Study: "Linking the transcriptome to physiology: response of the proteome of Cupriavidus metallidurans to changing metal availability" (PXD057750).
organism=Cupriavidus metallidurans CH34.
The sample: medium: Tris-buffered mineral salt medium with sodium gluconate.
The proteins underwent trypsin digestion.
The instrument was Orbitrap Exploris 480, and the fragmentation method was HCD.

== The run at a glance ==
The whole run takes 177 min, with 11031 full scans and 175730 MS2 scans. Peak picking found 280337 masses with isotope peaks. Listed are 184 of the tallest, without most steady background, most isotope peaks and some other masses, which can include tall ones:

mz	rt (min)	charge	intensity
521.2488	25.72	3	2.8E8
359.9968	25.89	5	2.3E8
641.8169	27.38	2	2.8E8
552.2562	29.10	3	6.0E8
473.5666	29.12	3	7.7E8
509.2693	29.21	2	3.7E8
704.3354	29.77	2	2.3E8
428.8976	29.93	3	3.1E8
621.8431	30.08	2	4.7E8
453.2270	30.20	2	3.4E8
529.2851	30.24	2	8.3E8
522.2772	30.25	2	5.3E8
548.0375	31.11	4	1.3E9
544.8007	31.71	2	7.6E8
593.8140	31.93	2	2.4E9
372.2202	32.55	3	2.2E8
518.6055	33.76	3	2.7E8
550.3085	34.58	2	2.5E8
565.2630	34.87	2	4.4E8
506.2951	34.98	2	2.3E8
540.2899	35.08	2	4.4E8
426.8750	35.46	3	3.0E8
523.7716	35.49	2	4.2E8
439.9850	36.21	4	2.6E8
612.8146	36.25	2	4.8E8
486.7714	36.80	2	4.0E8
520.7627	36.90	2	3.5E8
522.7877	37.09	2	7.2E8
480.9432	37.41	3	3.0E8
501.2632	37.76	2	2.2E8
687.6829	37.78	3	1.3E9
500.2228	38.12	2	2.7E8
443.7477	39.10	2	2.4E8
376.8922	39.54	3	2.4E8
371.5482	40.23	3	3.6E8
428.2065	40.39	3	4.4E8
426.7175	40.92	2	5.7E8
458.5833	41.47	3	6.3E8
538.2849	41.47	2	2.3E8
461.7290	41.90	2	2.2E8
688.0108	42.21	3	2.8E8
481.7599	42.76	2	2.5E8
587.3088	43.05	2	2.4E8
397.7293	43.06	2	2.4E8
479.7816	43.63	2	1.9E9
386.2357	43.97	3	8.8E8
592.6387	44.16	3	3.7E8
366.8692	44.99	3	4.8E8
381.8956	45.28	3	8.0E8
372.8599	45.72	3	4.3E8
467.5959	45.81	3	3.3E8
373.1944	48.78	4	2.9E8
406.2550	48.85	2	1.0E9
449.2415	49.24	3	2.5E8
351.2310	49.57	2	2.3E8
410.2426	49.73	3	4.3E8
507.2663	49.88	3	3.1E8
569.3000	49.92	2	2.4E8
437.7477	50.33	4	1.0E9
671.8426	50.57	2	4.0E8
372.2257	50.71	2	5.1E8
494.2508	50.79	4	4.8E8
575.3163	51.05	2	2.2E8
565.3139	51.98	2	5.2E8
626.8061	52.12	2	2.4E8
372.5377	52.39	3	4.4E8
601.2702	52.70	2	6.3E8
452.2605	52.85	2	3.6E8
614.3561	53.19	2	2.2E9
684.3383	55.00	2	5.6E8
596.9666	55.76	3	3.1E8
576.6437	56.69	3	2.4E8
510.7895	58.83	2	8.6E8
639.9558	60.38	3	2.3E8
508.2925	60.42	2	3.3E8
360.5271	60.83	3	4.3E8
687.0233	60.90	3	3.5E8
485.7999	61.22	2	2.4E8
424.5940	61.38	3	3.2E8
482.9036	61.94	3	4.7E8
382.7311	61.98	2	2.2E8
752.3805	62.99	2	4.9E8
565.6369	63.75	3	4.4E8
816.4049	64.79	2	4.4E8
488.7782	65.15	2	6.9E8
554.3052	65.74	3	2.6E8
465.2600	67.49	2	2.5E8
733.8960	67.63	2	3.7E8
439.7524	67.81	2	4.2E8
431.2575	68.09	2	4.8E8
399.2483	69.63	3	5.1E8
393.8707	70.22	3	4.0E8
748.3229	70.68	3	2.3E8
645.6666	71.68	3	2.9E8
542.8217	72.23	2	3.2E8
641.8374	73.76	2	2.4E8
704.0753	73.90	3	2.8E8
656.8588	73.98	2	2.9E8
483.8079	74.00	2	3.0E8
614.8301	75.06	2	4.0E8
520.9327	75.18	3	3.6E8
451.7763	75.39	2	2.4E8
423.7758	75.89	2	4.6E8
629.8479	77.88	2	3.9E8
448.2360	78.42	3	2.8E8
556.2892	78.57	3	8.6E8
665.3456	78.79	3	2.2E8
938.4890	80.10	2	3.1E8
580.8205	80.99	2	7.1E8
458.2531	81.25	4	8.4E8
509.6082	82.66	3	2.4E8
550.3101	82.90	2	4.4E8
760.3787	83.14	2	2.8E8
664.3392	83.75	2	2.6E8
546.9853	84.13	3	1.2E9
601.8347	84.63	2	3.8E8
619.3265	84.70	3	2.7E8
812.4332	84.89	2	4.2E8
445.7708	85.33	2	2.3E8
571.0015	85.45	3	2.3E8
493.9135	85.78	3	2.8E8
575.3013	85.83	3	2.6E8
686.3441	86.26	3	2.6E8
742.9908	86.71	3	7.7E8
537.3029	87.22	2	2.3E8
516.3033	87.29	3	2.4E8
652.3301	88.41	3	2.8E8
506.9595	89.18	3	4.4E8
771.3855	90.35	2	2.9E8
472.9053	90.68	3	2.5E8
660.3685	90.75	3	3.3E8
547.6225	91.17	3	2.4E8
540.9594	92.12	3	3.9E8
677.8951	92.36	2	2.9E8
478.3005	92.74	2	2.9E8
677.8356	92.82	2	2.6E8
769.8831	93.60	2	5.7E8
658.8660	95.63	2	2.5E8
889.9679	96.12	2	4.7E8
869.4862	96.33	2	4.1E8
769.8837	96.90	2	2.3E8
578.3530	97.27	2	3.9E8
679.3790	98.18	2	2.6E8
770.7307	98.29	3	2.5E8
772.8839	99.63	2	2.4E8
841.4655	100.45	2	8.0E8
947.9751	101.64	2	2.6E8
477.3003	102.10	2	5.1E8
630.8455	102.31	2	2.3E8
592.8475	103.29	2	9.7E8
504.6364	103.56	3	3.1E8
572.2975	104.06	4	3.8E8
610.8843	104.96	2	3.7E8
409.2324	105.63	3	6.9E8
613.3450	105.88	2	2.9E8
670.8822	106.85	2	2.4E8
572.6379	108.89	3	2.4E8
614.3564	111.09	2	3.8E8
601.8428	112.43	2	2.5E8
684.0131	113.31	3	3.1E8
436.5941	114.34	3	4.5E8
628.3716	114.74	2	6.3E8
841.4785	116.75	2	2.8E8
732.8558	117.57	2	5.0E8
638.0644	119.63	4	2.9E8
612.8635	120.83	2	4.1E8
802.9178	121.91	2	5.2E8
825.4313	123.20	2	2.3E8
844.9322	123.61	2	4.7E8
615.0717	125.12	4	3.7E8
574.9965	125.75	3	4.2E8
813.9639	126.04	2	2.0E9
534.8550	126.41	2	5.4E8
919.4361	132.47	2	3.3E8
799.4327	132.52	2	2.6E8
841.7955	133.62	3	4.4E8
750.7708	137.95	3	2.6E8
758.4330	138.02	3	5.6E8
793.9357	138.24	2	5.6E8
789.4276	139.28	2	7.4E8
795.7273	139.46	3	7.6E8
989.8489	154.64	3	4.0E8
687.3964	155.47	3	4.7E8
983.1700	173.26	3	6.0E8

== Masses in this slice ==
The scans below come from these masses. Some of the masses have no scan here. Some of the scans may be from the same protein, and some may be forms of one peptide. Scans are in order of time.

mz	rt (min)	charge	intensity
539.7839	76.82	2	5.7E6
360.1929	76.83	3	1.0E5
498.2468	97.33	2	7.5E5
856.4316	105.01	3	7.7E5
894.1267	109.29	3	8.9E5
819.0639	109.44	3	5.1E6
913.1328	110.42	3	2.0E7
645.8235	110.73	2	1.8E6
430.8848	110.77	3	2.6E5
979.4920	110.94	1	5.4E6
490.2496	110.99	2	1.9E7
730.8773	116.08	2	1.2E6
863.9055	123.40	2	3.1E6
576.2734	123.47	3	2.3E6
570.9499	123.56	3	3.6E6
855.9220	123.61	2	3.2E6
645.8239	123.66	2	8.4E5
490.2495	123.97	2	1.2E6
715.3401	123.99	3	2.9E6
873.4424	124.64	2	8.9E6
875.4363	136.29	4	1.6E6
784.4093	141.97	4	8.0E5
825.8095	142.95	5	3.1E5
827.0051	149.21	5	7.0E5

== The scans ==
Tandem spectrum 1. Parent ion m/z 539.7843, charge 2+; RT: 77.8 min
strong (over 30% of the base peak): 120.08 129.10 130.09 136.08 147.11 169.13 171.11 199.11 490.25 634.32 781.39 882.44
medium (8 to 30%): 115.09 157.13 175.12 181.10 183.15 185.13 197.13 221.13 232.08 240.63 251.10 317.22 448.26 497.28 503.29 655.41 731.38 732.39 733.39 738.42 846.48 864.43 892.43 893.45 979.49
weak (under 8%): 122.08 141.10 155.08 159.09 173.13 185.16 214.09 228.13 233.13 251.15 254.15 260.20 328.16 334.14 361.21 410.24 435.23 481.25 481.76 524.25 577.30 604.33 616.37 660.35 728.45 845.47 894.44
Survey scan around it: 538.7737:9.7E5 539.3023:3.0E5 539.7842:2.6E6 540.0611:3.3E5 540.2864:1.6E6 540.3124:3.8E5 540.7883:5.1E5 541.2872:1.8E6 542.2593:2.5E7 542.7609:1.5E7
Leading candidate: VPTFGEMGLK 0.99
Interpreted peaks: y1 (147.11); y2 (260.20); y3 (317.22); y4 (448.26); y5 (577.30); y6 (634.32); y7 (781.39); y8 (882.44); y9 (979.49); y9^2 (490.25); b2 (197.13); y1-18 (129.10); y1-17 (130.09); y8-18 (864.43); a2 (169.13); int(GL) (171.11); int(PT-18) (181.10); int(PT) (199.11); int(FGE) (334.14); imm(F) (120.08)

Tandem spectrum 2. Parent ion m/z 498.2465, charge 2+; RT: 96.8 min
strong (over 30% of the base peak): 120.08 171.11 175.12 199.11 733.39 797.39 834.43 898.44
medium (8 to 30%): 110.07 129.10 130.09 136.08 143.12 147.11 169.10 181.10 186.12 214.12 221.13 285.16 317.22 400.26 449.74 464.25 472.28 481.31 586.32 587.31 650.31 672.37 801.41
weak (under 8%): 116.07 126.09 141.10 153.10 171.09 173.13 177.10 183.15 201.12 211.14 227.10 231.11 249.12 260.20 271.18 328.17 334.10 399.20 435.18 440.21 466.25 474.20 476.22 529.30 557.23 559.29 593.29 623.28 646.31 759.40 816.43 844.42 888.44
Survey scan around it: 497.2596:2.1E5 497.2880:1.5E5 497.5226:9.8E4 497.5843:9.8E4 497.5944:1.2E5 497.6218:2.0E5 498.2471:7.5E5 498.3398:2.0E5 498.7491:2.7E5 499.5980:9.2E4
Compared with scan 1, this peptide measures about 83.08 Da lighter. Recurring here: scan 1's y1, y2 and y3.
Leading candidate: PTFGEM[Oxidation]GLK 0.99
Interpreted peaks: y1 (147.11); y2 (260.20); y3 (317.22); y4 (464.25); y5 (593.29); y6 (650.31); y7 (797.39); y7^2 (399.20); b2 (199.11); y1-18 (129.10); y1-17 (130.09); y4-64 (400.26); y5-64 (529.30); y6-64 (586.32); y7-64 (733.39); y8-64 (834.43); b2-18 (181.10); b3-18 (328.17); a2 (171.11); p-64^2 (466.25); int(TF-28) (221.13); int(TF-18) (231.11); int(TF) (249.12); int(GEM[Oxidation]) (334.10); int(TFGE) (435.18); imm(F) (120.08)

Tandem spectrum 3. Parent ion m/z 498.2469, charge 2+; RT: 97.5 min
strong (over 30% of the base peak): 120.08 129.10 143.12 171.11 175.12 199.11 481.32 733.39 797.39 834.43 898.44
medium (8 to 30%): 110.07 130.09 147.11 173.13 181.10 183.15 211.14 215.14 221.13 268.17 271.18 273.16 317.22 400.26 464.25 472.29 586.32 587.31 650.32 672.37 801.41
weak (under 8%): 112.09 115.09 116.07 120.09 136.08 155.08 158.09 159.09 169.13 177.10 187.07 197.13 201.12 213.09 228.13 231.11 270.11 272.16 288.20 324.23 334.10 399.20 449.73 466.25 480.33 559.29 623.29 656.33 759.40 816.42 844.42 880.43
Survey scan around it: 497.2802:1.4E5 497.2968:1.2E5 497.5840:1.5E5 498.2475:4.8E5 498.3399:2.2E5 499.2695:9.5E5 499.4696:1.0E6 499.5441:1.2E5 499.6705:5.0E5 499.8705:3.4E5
The same precursor as scan 2. Recurring here: that scan's b2, y1, y3, y4, y6, y7 and y7^2.
Leading candidate: PTFGEM[Oxidation]GLK 0.99
Interpreted peaks: y1 (147.11); y3 (317.22); y4 (464.25); y6 (650.32); y7 (797.39); y7^2 (399.20); y8 (898.44); b2 (199.11); y1-18 (129.10); y1-17 (130.09); y4-64 (400.26); y6-64 (586.32); y7-64 (733.39); y8-64 (834.43); b2-18 (181.10); a2 (171.11); p-64^2 (466.25); imm(F) (120.08)

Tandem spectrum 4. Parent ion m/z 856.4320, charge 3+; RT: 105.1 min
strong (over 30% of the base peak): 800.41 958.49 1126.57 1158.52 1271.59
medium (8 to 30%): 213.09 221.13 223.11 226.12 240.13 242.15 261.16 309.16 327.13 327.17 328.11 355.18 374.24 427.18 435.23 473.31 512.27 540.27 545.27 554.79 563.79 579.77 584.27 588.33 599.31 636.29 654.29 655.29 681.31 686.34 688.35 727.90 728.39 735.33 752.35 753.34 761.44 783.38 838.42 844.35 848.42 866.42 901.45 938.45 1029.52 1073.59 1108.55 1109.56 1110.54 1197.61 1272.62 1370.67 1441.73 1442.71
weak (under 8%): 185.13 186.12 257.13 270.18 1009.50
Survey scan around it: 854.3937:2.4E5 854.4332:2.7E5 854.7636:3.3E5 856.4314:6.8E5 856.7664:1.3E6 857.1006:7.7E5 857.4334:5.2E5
Leading candidate: KEPNDPAWYGLVAPAGTPDDVINK 0.99
Interpreted peaks: y2 (261.16); y3 (374.24); y4 (473.31); y5 (588.33); y7 (800.41); y8 (901.45); y9 (958.49); y10 (1029.52); y11 (1126.57); y11^2 (563.79); y12 (1197.61); y12^2 (599.31); b5 (584.27); b6 (681.31); b7 (752.35); b8 (938.45); b10 (1158.52); b10^2 (579.77); b11 (1271.59); b12 (1370.67); b13 (1441.73); y6-17 (686.34); y7-17 (783.38); y11-18 (1108.55); y11-17 (1109.56); y11-18^2 (554.79); b2-18 (240.13); b4-18^2 (226.12); b7-17 (735.33); int(DP) (213.09); int(GLV) (270.18); int(PND) (327.13); int(PAGT) (327.17); int(PDD) (328.11); int(PAW) (355.18); int(PDDV) (427.18); int(PDDVI) (540.27); int(PAWYGL) (688.35)

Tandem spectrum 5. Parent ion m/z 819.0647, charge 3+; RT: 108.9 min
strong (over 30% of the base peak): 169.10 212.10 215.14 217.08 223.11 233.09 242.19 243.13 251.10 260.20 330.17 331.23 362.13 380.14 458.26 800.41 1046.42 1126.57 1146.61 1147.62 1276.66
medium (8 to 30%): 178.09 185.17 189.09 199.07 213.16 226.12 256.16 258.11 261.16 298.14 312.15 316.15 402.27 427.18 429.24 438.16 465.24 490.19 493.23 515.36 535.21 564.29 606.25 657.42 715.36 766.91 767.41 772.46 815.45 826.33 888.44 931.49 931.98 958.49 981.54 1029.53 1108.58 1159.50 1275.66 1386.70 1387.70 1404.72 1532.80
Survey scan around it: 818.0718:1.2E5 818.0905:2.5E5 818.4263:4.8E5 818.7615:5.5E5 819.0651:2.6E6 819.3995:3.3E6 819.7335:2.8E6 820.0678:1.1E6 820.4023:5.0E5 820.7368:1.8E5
Leading candidate: EPNDPAW[Oxidation]YGLVAPAGTPDDVINK 0.40
Interpreted peaks: y2 (261.16); y7 (800.41); y9 (958.49); y10 (1029.53); y11 (1126.57); b7 (826.33); b9 (1046.42); b10 (1159.50); y11-18 (1108.58); b4-18 (438.16); b5-18 (535.21); b6-18 (606.25)

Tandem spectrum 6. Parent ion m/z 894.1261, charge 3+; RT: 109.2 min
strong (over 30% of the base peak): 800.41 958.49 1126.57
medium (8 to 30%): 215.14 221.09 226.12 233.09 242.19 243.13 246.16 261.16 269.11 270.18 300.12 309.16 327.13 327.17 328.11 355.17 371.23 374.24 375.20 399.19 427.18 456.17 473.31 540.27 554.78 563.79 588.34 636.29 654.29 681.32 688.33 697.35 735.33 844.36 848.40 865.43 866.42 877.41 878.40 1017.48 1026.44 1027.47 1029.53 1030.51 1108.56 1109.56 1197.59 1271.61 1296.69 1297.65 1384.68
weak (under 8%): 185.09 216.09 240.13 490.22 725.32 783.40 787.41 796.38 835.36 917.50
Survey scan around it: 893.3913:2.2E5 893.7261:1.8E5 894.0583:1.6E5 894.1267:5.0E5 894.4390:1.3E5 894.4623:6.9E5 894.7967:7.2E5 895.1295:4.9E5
Compared with scan 4, this peptide measures about 113.08 Da heavier. The peaks in common include scan 4's y4, y5, y7, y9, y10, y11, y11^2 and y12. Moved by the same mass: that scan's b5 to 697.35 (b6 here), b7 to 865.43 (b8 here), b10 to 1271.61 (b11 here), b11 to 1384.68 (b12 here).
Leading candidate: LKEPNDPAWYGLVAPAGTPDDVINK 0.99
Interpreted peaks: y2 (261.16); y3 (374.24); y4 (473.31); y5 (588.34); y7 (800.41); y9 (958.49); y10 (1029.53); y11 (1126.57); y11^2 (563.79); y12 (1197.59); y13 (1296.69); b2 (242.19); b3 (371.23); b6 (697.35); b8 (865.43); b11 (1271.61); b12 (1384.68); y7-17 (783.40); y11-18 (1108.56); y11-17 (1109.56); y11-18^2 (554.78); b8-17 (848.40); int(YG) (221.09); int(PAG) (226.12); int(APA) (240.13); int(GLV) (270.18); int(PND) (327.13); int(PAGT) (327.17); int(PDD) (328.11); int(PAW) (355.17); int(PDDV) (427.18); int(EPND) (456.17); int(PDDVI) (540.27)

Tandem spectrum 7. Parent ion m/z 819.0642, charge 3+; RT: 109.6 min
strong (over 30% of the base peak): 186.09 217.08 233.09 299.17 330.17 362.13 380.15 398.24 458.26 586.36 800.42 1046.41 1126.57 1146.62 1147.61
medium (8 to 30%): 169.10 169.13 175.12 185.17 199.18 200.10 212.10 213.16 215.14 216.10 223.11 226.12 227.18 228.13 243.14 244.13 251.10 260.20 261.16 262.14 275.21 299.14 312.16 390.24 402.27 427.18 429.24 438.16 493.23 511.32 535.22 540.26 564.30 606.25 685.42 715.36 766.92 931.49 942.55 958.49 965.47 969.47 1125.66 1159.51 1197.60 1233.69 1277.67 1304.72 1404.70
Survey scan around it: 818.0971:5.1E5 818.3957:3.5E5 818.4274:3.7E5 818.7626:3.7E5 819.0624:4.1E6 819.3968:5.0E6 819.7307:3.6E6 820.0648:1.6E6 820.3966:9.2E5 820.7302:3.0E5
Leading candidate: EPNDPAW[Oxidation]YGLVAPAGTPDDVINK 0.40
Interpreted peaks: y2 (261.16); y7 (800.42); y9 (958.49); y11 (1126.57); y12 (1197.60); b9 (1046.41); b10 (1159.51); y2-17 (244.13); b4-18 (438.16); b5-18 (535.22); b6-18 (606.25)

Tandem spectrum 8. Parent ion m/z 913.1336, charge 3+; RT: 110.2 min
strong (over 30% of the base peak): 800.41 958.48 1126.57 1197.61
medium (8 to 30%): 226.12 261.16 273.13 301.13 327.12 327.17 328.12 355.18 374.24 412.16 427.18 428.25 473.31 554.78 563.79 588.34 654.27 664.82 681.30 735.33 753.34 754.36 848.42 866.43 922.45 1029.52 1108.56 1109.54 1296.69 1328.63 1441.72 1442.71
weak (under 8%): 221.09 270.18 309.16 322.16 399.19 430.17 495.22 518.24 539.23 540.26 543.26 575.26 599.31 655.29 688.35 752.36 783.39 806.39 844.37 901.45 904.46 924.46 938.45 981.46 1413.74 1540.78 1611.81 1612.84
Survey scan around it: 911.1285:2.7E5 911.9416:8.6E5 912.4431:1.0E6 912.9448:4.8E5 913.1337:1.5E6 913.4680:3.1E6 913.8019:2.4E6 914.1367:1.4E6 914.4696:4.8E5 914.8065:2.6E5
Compared with scan 6, this peptide measures about 57.02 Da heavier. Recurring here: scan 6's y5, y7, y9, y10, y11, y11^2, y12 and y13. Moved by the same mass: that scan's b3 to 428.25 (b4 here), b6 to 754.36 (b7 here), b8 to 922.45 (b9 here), b11 to 1328.63 (b12 here), b12 to 1441.72 (b13 here).
Leading candidate: GLKEPNDPAWYGLVAPAGTPDDVINK 0.99
Interpreted peaks: y2 (261.16); y3 (374.24); y4 (473.31); y5 (588.34); y7 (800.41); y8 (901.45); y9 (958.48); y10 (1029.52); y11 (1126.57); y11^2 (563.79); y12 (1197.61); y12^2 (599.31); y13 (1296.69); b4 (428.25); b7 (754.36); b9 (922.45); b10 (1108.56); b10^2 (554.78); b12 (1328.63); b12^2 (664.82); b13 (1441.72); b14 (1540.78); b15 (1611.81); y7-17 (783.39); y11-17 (1109.54); y16-17 (1612.84); b9-18 (904.46); int(YG) (221.09); int(PAG) (226.12); int(GLV) (270.18); int(PDD) (328.12); int(PAW) (355.18); int(PDDV) (427.18); int(PNDPA) (495.22); int(PAWY) (518.24); int(PDDVI) (540.26); int(PAWYG) (575.26); int(PNDPAW) (681.30); int(PAWYGL) (688.35); b13 iso1 (1442.71)

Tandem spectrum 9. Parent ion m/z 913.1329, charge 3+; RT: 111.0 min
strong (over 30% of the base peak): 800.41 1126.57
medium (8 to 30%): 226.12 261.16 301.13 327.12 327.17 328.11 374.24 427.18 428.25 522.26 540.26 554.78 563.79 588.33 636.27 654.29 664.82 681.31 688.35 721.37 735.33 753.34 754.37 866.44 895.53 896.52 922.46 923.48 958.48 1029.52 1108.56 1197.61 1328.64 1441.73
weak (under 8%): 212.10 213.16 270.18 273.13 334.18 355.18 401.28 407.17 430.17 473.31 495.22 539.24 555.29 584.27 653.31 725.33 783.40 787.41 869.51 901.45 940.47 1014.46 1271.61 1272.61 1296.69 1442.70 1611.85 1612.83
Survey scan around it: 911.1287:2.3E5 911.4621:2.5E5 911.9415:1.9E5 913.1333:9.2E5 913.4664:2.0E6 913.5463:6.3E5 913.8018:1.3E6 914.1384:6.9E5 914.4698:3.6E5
The same precursor as scan 8. The peaks in common include scan 8's y7, y8, y9, y10, y11, y11^2, y12 and y13.
Leading candidate: GLKEPNDPAWYGLVAPAGTPDDVINK 0.99
Interpreted peaks: y2 (261.16); y3 (374.24); y4 (473.31); y5 (588.33); y7 (800.41); y8 (901.45); y9 (958.48); y10 (1029.52); y11 (1126.57); y11^2 (563.79); y12 (1197.61); y13 (1296.69); b4 (428.25); b7 (754.37); b9 (922.46); b10 (1108.56); b10^2 (554.78); b11 (1271.61); b12 (1328.64); b12^2 (664.82); b13 (1441.73); b13^2 (721.37); y7-17 (783.40); y9-18 (940.47); y16-18 (1611.85); y16-17 (1612.83); int(PN) (212.10); int(LV) (213.16); int(PAG) (226.12); int(GLV) (270.18); int(PDD) (328.11); int(YGL) (334.18); int(PAW) (355.18); int(WYG) (407.17); int(PDDV) (427.18); int(PDDVI) (540.26); int(PAWYGL) (688.35); b11 iso1 (1272.61)

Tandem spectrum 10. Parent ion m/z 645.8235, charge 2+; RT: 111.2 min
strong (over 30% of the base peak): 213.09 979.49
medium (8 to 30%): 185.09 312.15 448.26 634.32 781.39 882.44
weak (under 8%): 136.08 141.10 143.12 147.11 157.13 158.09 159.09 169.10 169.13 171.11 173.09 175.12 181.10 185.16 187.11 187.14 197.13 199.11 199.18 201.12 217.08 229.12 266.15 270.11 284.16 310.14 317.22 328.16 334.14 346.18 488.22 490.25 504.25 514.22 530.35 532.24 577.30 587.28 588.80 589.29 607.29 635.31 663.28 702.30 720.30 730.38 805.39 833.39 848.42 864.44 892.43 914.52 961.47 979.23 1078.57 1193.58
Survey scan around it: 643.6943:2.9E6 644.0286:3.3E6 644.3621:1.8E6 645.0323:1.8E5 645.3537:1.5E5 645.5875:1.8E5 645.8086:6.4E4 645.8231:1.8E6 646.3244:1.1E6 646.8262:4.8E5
Compared with scan 1, this peptide measures about 212.08 Da heavier. The peaks in common include scan 1's y3, y4, y5, y6, y7, y8, y9 and y9^2.
Leading candidate: PDVPTFGEMGLK 0.99
Interpreted peaks: y1 (147.11); y3 (317.22); y4 (448.26); y5 (577.30); y6 (634.32); y7 (781.39); y8 (882.44); y9 (979.49); y9^2 (490.25); y10 (1078.57); y11 (1193.58); b2 (213.09); b3 (312.15); y9-18 (961.47); a2 (185.09); a3 (284.16); int(GL-28) (143.12); int(VP-28) (169.13); int(GL) (171.11); int(PT-18) (181.10); int(VP) (197.13); int(PT) (199.11); int(PTF-18) (328.16); int(FGE) (334.14); int(PTF) (346.18); int(PTFGE) (532.24); int(PTFGEM) (663.28)

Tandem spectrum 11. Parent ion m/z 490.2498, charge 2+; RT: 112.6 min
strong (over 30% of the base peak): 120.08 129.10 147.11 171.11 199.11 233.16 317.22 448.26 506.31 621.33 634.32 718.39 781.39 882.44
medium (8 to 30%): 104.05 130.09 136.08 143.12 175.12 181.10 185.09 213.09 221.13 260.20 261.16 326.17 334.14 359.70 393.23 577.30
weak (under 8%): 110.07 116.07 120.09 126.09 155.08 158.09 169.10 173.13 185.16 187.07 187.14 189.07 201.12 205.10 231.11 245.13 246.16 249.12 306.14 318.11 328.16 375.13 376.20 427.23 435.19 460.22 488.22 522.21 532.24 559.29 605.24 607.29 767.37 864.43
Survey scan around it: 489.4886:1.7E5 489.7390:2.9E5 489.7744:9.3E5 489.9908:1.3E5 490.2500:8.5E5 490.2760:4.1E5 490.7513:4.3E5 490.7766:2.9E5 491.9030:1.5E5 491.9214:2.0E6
Against scan 2, this peptide measures about 15.99 Da lighter. The peaks in common include that scan's b2, y1, y2 and y3. Moved by the same mass: that scan's y4 to 448.26, y5 to 577.30, y6 to 634.32, y7 to 781.39.
Leading candidate: PTFGEMGLK 0.99
Interpreted peaks: y1 (147.11); y2 (260.20); y3 (317.22); y4 (448.26); y5 (577.30); y6 (634.32); y7 (781.39); y8 (882.44); b2 (199.11); b5 (532.24); y1-18 (129.10); y1-17 (130.09); y5-18 (559.29); y8-18 (864.43); b2-18 (181.10); b3-18 (328.16); a2 (171.11); int(GE) (187.07); int(MG) (189.07); int(FG) (205.10); int(TF-28) (221.13); int(TF-18) (231.11); int(TF) (249.12); int(TFG) (306.14); int(GEM) (318.11); int(FGE) (334.14); int(GEMG) (375.13); int(TFGE) (435.19); imm(M) (104.05); imm(F) (120.08)

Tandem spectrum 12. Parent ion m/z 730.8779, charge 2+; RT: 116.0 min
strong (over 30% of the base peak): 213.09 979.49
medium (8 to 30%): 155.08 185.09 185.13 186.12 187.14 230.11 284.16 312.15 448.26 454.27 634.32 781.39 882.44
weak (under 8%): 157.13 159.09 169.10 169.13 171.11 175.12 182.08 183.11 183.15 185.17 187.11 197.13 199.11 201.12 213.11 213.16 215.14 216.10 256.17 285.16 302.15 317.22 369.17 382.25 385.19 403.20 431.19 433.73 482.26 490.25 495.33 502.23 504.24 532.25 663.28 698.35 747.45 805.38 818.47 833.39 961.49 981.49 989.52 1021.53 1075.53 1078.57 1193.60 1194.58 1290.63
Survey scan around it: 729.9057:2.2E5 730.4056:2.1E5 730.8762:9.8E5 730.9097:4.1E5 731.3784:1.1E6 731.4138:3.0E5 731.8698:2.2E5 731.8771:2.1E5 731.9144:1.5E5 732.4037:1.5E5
Compared with scan 10, this peptide measures about 170.11 Da heavier. Shared peaks include that scan's y4, y6, y7, y8, y9, y9^2, y10 and y11. Moved by the same mass: that scan's b3 to 482.26 (b5 here).
Leading candidate: GLPDVPTFGEMGLK 0.99
Interpreted peaks: y3 (317.22); y4 (448.26); y6 (634.32); y7 (781.39); y8 (882.44); y9 (979.49); y9^2 (490.25); y10 (1078.57); y11 (1193.60); y12 (1290.63); b2 (171.11); b5 (482.26); y9-18 (961.49); a5 (454.27); int(PDV) (312.15); int(PTFG) (403.20); int(PTFGEM) (663.28)

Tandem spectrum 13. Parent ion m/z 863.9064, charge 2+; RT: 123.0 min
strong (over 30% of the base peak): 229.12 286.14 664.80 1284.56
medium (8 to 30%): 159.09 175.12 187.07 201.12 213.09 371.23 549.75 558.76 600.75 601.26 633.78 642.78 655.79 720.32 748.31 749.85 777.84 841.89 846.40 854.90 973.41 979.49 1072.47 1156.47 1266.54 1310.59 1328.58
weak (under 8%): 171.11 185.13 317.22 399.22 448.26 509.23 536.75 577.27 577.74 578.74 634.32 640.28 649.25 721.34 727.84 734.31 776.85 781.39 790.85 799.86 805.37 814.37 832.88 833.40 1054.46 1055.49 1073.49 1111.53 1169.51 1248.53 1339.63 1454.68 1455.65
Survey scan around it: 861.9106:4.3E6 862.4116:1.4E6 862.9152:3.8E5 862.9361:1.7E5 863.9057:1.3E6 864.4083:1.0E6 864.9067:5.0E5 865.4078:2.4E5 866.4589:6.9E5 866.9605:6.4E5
Relative to scan 12, the neutral mass is about 266.06 Da heavier. Recurring here: scan 12's y3, y4, y6, y7 and y9. Shifted by that mass: scan 12's b5 to 748.31 (b7 here).
Leading candidate: VEGLPDVPTFGEMGLK, carrying a calcium ion in place of two protons (+37.947 Da) at an undetermined site 0.90
Interpreted peaks: y3 (317.22); y4 (448.26); y6 (634.32); y7 (781.39); y9 (979.49); y12 (1328.58); y12^2 (664.80); y13^2 (721.34); y14^2 (749.85); y15^2 (814.37); b2 (229.12); b3 (286.14); b4 (399.22); b6 (649.25); b7 (748.31); y12-18 (1310.59); y12-18^2 (655.79); y15-18^2 (805.37); a2 (201.12); a4 (371.23); a7 (720.32); p-18^2 (854.90); int(GL) (171.11); int(EG) (187.07)

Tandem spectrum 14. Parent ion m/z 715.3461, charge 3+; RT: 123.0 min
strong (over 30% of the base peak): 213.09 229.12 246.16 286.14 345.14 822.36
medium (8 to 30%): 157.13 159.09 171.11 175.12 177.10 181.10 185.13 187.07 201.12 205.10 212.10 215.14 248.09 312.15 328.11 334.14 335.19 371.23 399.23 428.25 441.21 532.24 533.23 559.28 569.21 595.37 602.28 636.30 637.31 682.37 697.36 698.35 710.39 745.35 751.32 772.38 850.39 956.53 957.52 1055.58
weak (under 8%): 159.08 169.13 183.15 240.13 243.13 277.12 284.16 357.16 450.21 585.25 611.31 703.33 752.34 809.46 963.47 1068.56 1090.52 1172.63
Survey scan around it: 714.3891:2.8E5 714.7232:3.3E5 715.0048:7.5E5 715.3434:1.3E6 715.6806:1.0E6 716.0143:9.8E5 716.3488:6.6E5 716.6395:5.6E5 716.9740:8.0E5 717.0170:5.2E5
Against scan 13, the neutral mass is about 417.22 Da heavier. Shared peaks include that scan's b2, b3 and b4.
Leading candidate: VEGLPDVPTFGEMGLKEPND 0.90
Interpreted peaks: y2 (248.09); y3 (345.14); y5 (602.28); y7 (772.38); b2 (229.12); b3 (286.14); b4 (399.23); b6 (611.31); y3-17 (328.11); y5-17 (585.25); a2 (201.12); a4 (371.23); int(PDV) (312.15); int(FGE) (334.14); int(GLKE) (428.25); int(PTFGE) (532.24)

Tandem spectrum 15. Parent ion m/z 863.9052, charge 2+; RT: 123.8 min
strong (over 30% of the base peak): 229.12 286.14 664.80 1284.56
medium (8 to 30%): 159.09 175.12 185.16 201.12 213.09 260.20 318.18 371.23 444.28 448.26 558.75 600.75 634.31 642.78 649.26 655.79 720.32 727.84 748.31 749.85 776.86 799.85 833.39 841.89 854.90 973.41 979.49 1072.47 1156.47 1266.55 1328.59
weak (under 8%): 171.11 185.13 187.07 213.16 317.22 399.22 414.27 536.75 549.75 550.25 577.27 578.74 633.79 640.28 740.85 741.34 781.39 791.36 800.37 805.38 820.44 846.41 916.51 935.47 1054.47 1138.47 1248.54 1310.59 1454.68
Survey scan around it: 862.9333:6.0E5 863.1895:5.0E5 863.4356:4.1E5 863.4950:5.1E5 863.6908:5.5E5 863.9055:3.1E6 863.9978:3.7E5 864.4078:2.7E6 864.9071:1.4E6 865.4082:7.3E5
The same precursor as scan 13. Shared peaks include that scan's b7, y3, y4, y7, y9, y12, y12^2 and y14^2.
Leading candidate: VEGLPDVPTFGEMGLK with a calcium ion in place of two protons (+37.947 Da) (unlocalised) 0.90
Interpreted peaks: y2 (260.20); y3 (317.22); y4 (448.26); y7 (781.39); y9 (979.49); y12 (1328.59); y12^2 (664.80); y14^2 (749.85); b2 (229.12); b3 (286.14); b4 (399.22); b6 (649.26); b7 (748.31); y12-18 (1310.59); y12-18^2 (655.79); y14-18^2 (740.85); y14-17^2 (741.34); y15-18^2 (805.38); a2 (201.12); a4 (371.23); p-18^2 (854.90); int(GL) (171.11); int(EG) (187.07)

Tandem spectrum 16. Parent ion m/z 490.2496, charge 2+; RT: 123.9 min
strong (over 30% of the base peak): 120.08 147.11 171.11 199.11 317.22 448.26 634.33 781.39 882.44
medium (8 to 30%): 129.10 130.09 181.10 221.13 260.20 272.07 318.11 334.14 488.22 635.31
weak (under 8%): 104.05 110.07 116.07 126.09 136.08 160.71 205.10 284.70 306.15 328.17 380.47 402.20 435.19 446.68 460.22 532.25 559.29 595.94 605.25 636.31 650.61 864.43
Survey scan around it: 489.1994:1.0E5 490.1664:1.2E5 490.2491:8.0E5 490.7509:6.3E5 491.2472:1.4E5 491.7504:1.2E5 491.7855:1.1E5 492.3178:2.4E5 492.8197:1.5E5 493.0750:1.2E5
Same precursor as scan 11, but 11 min later. The peaks in common include that scan's b2, y1, y2, y3, y4, y6, y7 and y8.
Leading candidate: PTFGEMGLK 0.99
Interpreted peaks: y1 (147.11); y2 (260.20); y3 (317.22); y4 (448.26); y6 (634.33); y7 (781.39); y8 (882.44); b2 (199.11); y1-18 (129.10); y1-17 (130.09); y5-18 (559.29); y8-18 (864.43); b2-18 (181.10); b3-18 (328.17); a2 (171.11); int(FG) (205.10); int(TFG) (306.15); int(GEM) (318.11); int(FGE) (334.14); int(TFGE) (435.19); imm(M) (104.05); imm(F) (120.08)

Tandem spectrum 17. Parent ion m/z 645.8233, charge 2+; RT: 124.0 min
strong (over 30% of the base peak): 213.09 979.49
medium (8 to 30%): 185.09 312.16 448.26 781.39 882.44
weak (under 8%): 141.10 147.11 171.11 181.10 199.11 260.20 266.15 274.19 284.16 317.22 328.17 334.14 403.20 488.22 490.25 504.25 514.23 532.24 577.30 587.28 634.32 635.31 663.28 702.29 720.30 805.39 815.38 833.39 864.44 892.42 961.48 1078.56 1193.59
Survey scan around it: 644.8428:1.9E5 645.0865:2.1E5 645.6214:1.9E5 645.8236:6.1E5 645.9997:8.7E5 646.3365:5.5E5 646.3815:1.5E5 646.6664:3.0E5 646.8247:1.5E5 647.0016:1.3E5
The same precursor as scan 10, but 13 min later. Recurring here: scan 10's y5, y6, y7, y8, y9, y9^2, y10 and y11.
Leading candidate: PDVPTFGEMGLK 0.99
Interpreted peaks: y1 (147.11); y2 (260.20); y3 (317.22); y4 (448.26); y5 (577.30); y6 (634.32); y7 (781.39); y8 (882.44); y9 (979.49); y9^2 (490.25); y10 (1078.56); y11 (1193.59); b2 (213.09); b3 (312.16); y8-18 (864.44); y9-18 (961.48); a2 (185.09); a3 (284.16); int(GL) (171.11); int(PT-18) (181.10); int(PT) (199.11); int(FGE) (334.14); int(PTFG) (403.20); int(PTFGE) (532.24); int(PTFGEM) (663.28)

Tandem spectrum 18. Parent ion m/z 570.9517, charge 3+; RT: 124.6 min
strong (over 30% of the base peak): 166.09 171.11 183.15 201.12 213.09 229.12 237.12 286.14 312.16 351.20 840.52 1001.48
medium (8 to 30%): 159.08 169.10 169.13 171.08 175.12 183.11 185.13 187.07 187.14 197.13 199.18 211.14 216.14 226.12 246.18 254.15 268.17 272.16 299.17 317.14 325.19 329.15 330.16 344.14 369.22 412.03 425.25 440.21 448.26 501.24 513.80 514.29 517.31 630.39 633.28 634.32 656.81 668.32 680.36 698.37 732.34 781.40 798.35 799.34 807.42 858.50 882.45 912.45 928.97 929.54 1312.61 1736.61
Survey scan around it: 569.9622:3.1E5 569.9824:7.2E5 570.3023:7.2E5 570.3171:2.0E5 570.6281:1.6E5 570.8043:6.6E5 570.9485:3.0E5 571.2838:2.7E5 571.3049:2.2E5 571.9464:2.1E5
Against scan 15, this peptide measures about 15.96 Da lighter. Shared peaks include scan 15's b2, b3, y4 and y7. Shifted by that mass, divided by the ion's charge: that scan's b6 to 633.28, b7 to 732.34, y12 to 1312.61, y12^2 to 656.81.
Leading candidate: VEGLPDVPTFGEMGLK with a sodium ion in place of a proton (+21.982 Da); the site is not settled 0.90
Interpreted peaks: y4 (448.26); y6 (634.32); y7 (781.40); y8 (882.45); y12 (1312.61); y12^2 (656.81); b2 (229.12); b3 (286.14); b6 (633.28); b7 (732.34); b9-18 (912.45); a2 (201.12); int(GLP) (268.17)

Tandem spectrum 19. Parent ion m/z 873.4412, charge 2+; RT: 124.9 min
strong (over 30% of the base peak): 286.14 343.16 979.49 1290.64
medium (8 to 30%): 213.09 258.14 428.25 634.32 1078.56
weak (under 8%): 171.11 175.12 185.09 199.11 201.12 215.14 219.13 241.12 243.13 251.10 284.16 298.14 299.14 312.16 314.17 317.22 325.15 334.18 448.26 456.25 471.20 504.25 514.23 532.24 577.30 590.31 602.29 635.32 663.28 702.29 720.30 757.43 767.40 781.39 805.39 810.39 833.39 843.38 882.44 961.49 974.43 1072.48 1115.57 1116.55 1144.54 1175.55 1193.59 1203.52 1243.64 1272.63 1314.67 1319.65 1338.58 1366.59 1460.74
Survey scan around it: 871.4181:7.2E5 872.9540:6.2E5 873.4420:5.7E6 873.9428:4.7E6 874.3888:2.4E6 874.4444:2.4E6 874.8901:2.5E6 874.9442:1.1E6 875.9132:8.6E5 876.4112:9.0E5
Against scan 13, this peptide measures about 19.07 Da heavier. Shared peaks include that scan's y3, y4, y6, y7 and y9.
Leading candidate: [Carbamidomethyl]-VEGLPDVPTFGEMGLK 0.70
Interpreted peaks: y3 (317.22); y4 (448.26); y5 (577.30); y6 (634.32); y7 (781.39); y8 (882.44); y9 (979.49); y10 (1078.56); y11 (1193.59); y12 (1290.64); y14 (1460.74); b2 (286.14); b3 (343.16); b4 (456.25); b7 (767.40); y9-18 (961.49); y12-18 (1272.63); b3-18 (325.15); a2 (258.14); a4 (428.25); int(GL) (171.11); int(PD-28) (185.09); int(PT) (199.11); int(PD) (213.09); int(PDV) (312.16); int(PTFGE) (532.24); int(PTFGEM) (663.28)

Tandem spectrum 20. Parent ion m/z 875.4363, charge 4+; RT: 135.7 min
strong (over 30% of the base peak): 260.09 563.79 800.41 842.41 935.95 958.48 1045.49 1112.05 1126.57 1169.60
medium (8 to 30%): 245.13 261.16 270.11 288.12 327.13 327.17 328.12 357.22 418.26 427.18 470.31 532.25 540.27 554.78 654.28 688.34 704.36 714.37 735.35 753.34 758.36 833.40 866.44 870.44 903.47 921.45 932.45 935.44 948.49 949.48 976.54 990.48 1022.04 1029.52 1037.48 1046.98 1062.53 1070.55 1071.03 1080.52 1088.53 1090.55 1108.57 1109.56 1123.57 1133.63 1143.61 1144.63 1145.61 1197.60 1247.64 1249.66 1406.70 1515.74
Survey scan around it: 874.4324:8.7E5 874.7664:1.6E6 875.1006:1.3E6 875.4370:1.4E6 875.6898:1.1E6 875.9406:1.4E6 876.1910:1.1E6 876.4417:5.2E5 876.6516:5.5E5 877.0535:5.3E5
Against scan 8, this peptide measures about 761.34 Da heavier. Shared peaks include that scan's y2, y7, y9, y10, y11, y11^2 and y12. Moved by the same mass, divided by the ion's charge: that scan's b10^2 to 935.44 (b17^2 here), b12^2 to 1045.49 (b19^2 here).
Leading candidate: VPTFGEMGLKEPNDPAWYGLVAPAGTPDDVINK 0.90
Interpreted peaks: y2 (261.16); y7 (800.41); y9 (958.48); y10 (1029.52); y11 (1126.57); y11^2 (563.79); y12 (1197.60); b9 (932.45); b14^2 (758.36); b16^2 (842.41); b17^2 (935.44); b19^2 (1045.49); y11-18 (1108.57); y11-17 (1109.56); y11-18^2 (554.78); b16-18^2 (833.40); int(PND) (327.13); int(PDD) (328.12); int(PDDV) (427.18); int(PDDVI) (540.27); int(PAWYGL) (688.34)

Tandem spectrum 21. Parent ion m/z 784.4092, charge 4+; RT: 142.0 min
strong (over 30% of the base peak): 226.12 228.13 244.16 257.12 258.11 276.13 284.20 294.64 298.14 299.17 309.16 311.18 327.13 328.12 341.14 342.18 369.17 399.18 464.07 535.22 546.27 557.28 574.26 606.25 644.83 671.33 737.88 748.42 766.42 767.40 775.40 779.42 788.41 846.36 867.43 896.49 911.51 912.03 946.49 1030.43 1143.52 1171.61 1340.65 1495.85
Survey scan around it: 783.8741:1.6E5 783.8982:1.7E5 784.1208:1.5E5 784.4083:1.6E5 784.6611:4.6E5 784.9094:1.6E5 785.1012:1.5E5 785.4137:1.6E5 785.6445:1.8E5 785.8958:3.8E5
Leading candidate: EPNDPAWYGLVAPAGTPDDVINKLNAAVVK 0.60
Interpreted peaks: y5^2 (244.16); y14 (1495.85); y14^2 (748.42); y18^2 (911.51); b3 (341.14); b9 (1030.43); b10 (1143.52); b5-18 (535.22); b6-18 (606.25); int(PAG) (226.12); int(LVA) (284.20); int(LNA) (299.17); int(PND) (327.13); int(PDD) (328.12)

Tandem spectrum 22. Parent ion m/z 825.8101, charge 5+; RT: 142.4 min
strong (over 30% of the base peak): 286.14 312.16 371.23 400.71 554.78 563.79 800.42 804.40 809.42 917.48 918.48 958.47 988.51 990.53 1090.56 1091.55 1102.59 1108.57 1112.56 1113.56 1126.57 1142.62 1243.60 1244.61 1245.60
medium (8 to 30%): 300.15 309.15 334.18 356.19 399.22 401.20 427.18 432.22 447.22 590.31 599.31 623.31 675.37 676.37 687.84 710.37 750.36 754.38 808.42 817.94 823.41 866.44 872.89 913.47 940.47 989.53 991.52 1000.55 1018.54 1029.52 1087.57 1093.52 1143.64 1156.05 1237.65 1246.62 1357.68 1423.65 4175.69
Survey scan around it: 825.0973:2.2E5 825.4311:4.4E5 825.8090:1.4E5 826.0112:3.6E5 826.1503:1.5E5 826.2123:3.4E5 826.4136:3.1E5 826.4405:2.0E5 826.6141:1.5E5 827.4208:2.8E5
Compared with scan 20, the neutral mass is about 626.30 Da heavier. Recurring here: scan 20's y7, y9, y10, y11 and y11^2.
Leading candidate: VEGLPDVPTFGEM[Oxidation]GLKEPNDPAWYGLVAPAGTPDDVINK 0.60
Interpreted peaks: y7 (800.42); y7^2 (400.71); y9 (958.47); y10 (1029.52); y11 (1126.57); y11^2 (563.79); y12^2 (599.31); b3 (286.14); b4 (399.22); b7 (710.37); b11 (1112.56); y9-18 (940.47); y11-18 (1108.57); y11-18^2 (554.78); y12-18^2 (590.31); a4 (371.23); int(EGL) (300.15); int(PDV) (312.16); int(PDDV) (427.18)

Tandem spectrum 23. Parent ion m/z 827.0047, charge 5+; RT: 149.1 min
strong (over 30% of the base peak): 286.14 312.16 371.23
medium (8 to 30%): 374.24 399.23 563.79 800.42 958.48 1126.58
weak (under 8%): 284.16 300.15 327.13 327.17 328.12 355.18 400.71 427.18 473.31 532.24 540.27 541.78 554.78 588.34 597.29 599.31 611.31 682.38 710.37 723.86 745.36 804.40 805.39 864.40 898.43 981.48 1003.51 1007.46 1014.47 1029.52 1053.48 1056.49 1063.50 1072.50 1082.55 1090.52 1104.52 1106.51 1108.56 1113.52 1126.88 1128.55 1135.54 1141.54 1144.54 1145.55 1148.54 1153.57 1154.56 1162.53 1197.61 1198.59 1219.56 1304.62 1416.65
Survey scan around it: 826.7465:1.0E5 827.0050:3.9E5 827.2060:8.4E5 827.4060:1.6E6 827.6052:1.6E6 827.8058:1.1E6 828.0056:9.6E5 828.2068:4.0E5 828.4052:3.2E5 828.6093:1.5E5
Leading candidate: unknown

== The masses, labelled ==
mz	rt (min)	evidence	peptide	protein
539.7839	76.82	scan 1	VPTFGEMGLK	bug
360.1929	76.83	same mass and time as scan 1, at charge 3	VPTFGEMGLK	bug
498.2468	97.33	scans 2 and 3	PTFGEM[Oxidation]GLK	bug
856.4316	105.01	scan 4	KEPNDPAWYGLVAPAGTPDDVINK	bug
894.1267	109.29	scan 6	LKEPNDPAWYGLVAPAGTPDDVINK	bug
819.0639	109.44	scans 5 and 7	EPNDPAW[Oxidation]YGLVAPAGTPDDVINK (only a guess)	bug, if the peptide is right
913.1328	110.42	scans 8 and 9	GLKEPNDPAWYGLVAPAGTPDDVINK	bug
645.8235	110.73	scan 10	PDVPTFGEMGLK	bug
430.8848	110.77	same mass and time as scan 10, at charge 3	PDVPTFGEMGLK	bug
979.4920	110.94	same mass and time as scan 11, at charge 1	PTFGEMGLK	bug
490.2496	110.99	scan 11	PTFGEMGLK	bug
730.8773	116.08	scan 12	GLPDVPTFGEMGLK	bug
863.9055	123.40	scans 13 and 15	VEGLPDVPTFGEMGLK, carrying a calcium ion in place of two protons (+37.947 Da) at an undetermined site	bug
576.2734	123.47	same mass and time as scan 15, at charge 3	VEGLPDVPTFGEMGLK, carrying a calcium ion in place of two protons (+37.947 Da) at an undetermined site	bug
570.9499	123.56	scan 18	VEGLPDVPTFGEMGLK and a sodium ion in place of a proton (+21.982 Da), position not fixed by the fragments	bug
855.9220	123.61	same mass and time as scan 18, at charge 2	VEGLPDVPTFGEMGLK with a sodium ion in place of a proton (+21.982 Da) (unlocalised)	bug
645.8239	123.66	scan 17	PDVPTFGEMGLK	bug
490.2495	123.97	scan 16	PTFGEMGLK	bug
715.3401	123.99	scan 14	VEGLPDVPTFGEMGLKEPND	bug
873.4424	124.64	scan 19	[Carbamidomethyl]-VEGLPDVPTFGEMGLK (uncertain)	bug, if the peptide is right
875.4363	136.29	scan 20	VPTFGEMGLKEPNDPAWYGLVAPAGTPDDVINK	bug
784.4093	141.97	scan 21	EPNDPAWYGLVAPAGTPDDVINKLNAAVVK (uncertain)	bug, if the peptide is right
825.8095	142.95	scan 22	VEGLPDVPTFGEM[Oxidation]GLKEPNDPAWYGLVAPAGTPDDVINK (uncertain)	bug, if the peptide is right
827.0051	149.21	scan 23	unknown	-

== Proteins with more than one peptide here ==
- Scans 1, 2, 3, 4, 6, 8, 9, 10, 11, 12, 13, 14, 15, 16, 17, 18 and 20: 10 peptides of Extra-cytoplasmic Solute Receptor protein (bug, Q1LR19). These scans cover residues 231-269 of its 326 residues. Scans 5, 7, 19, 21 and 22 may belong here too.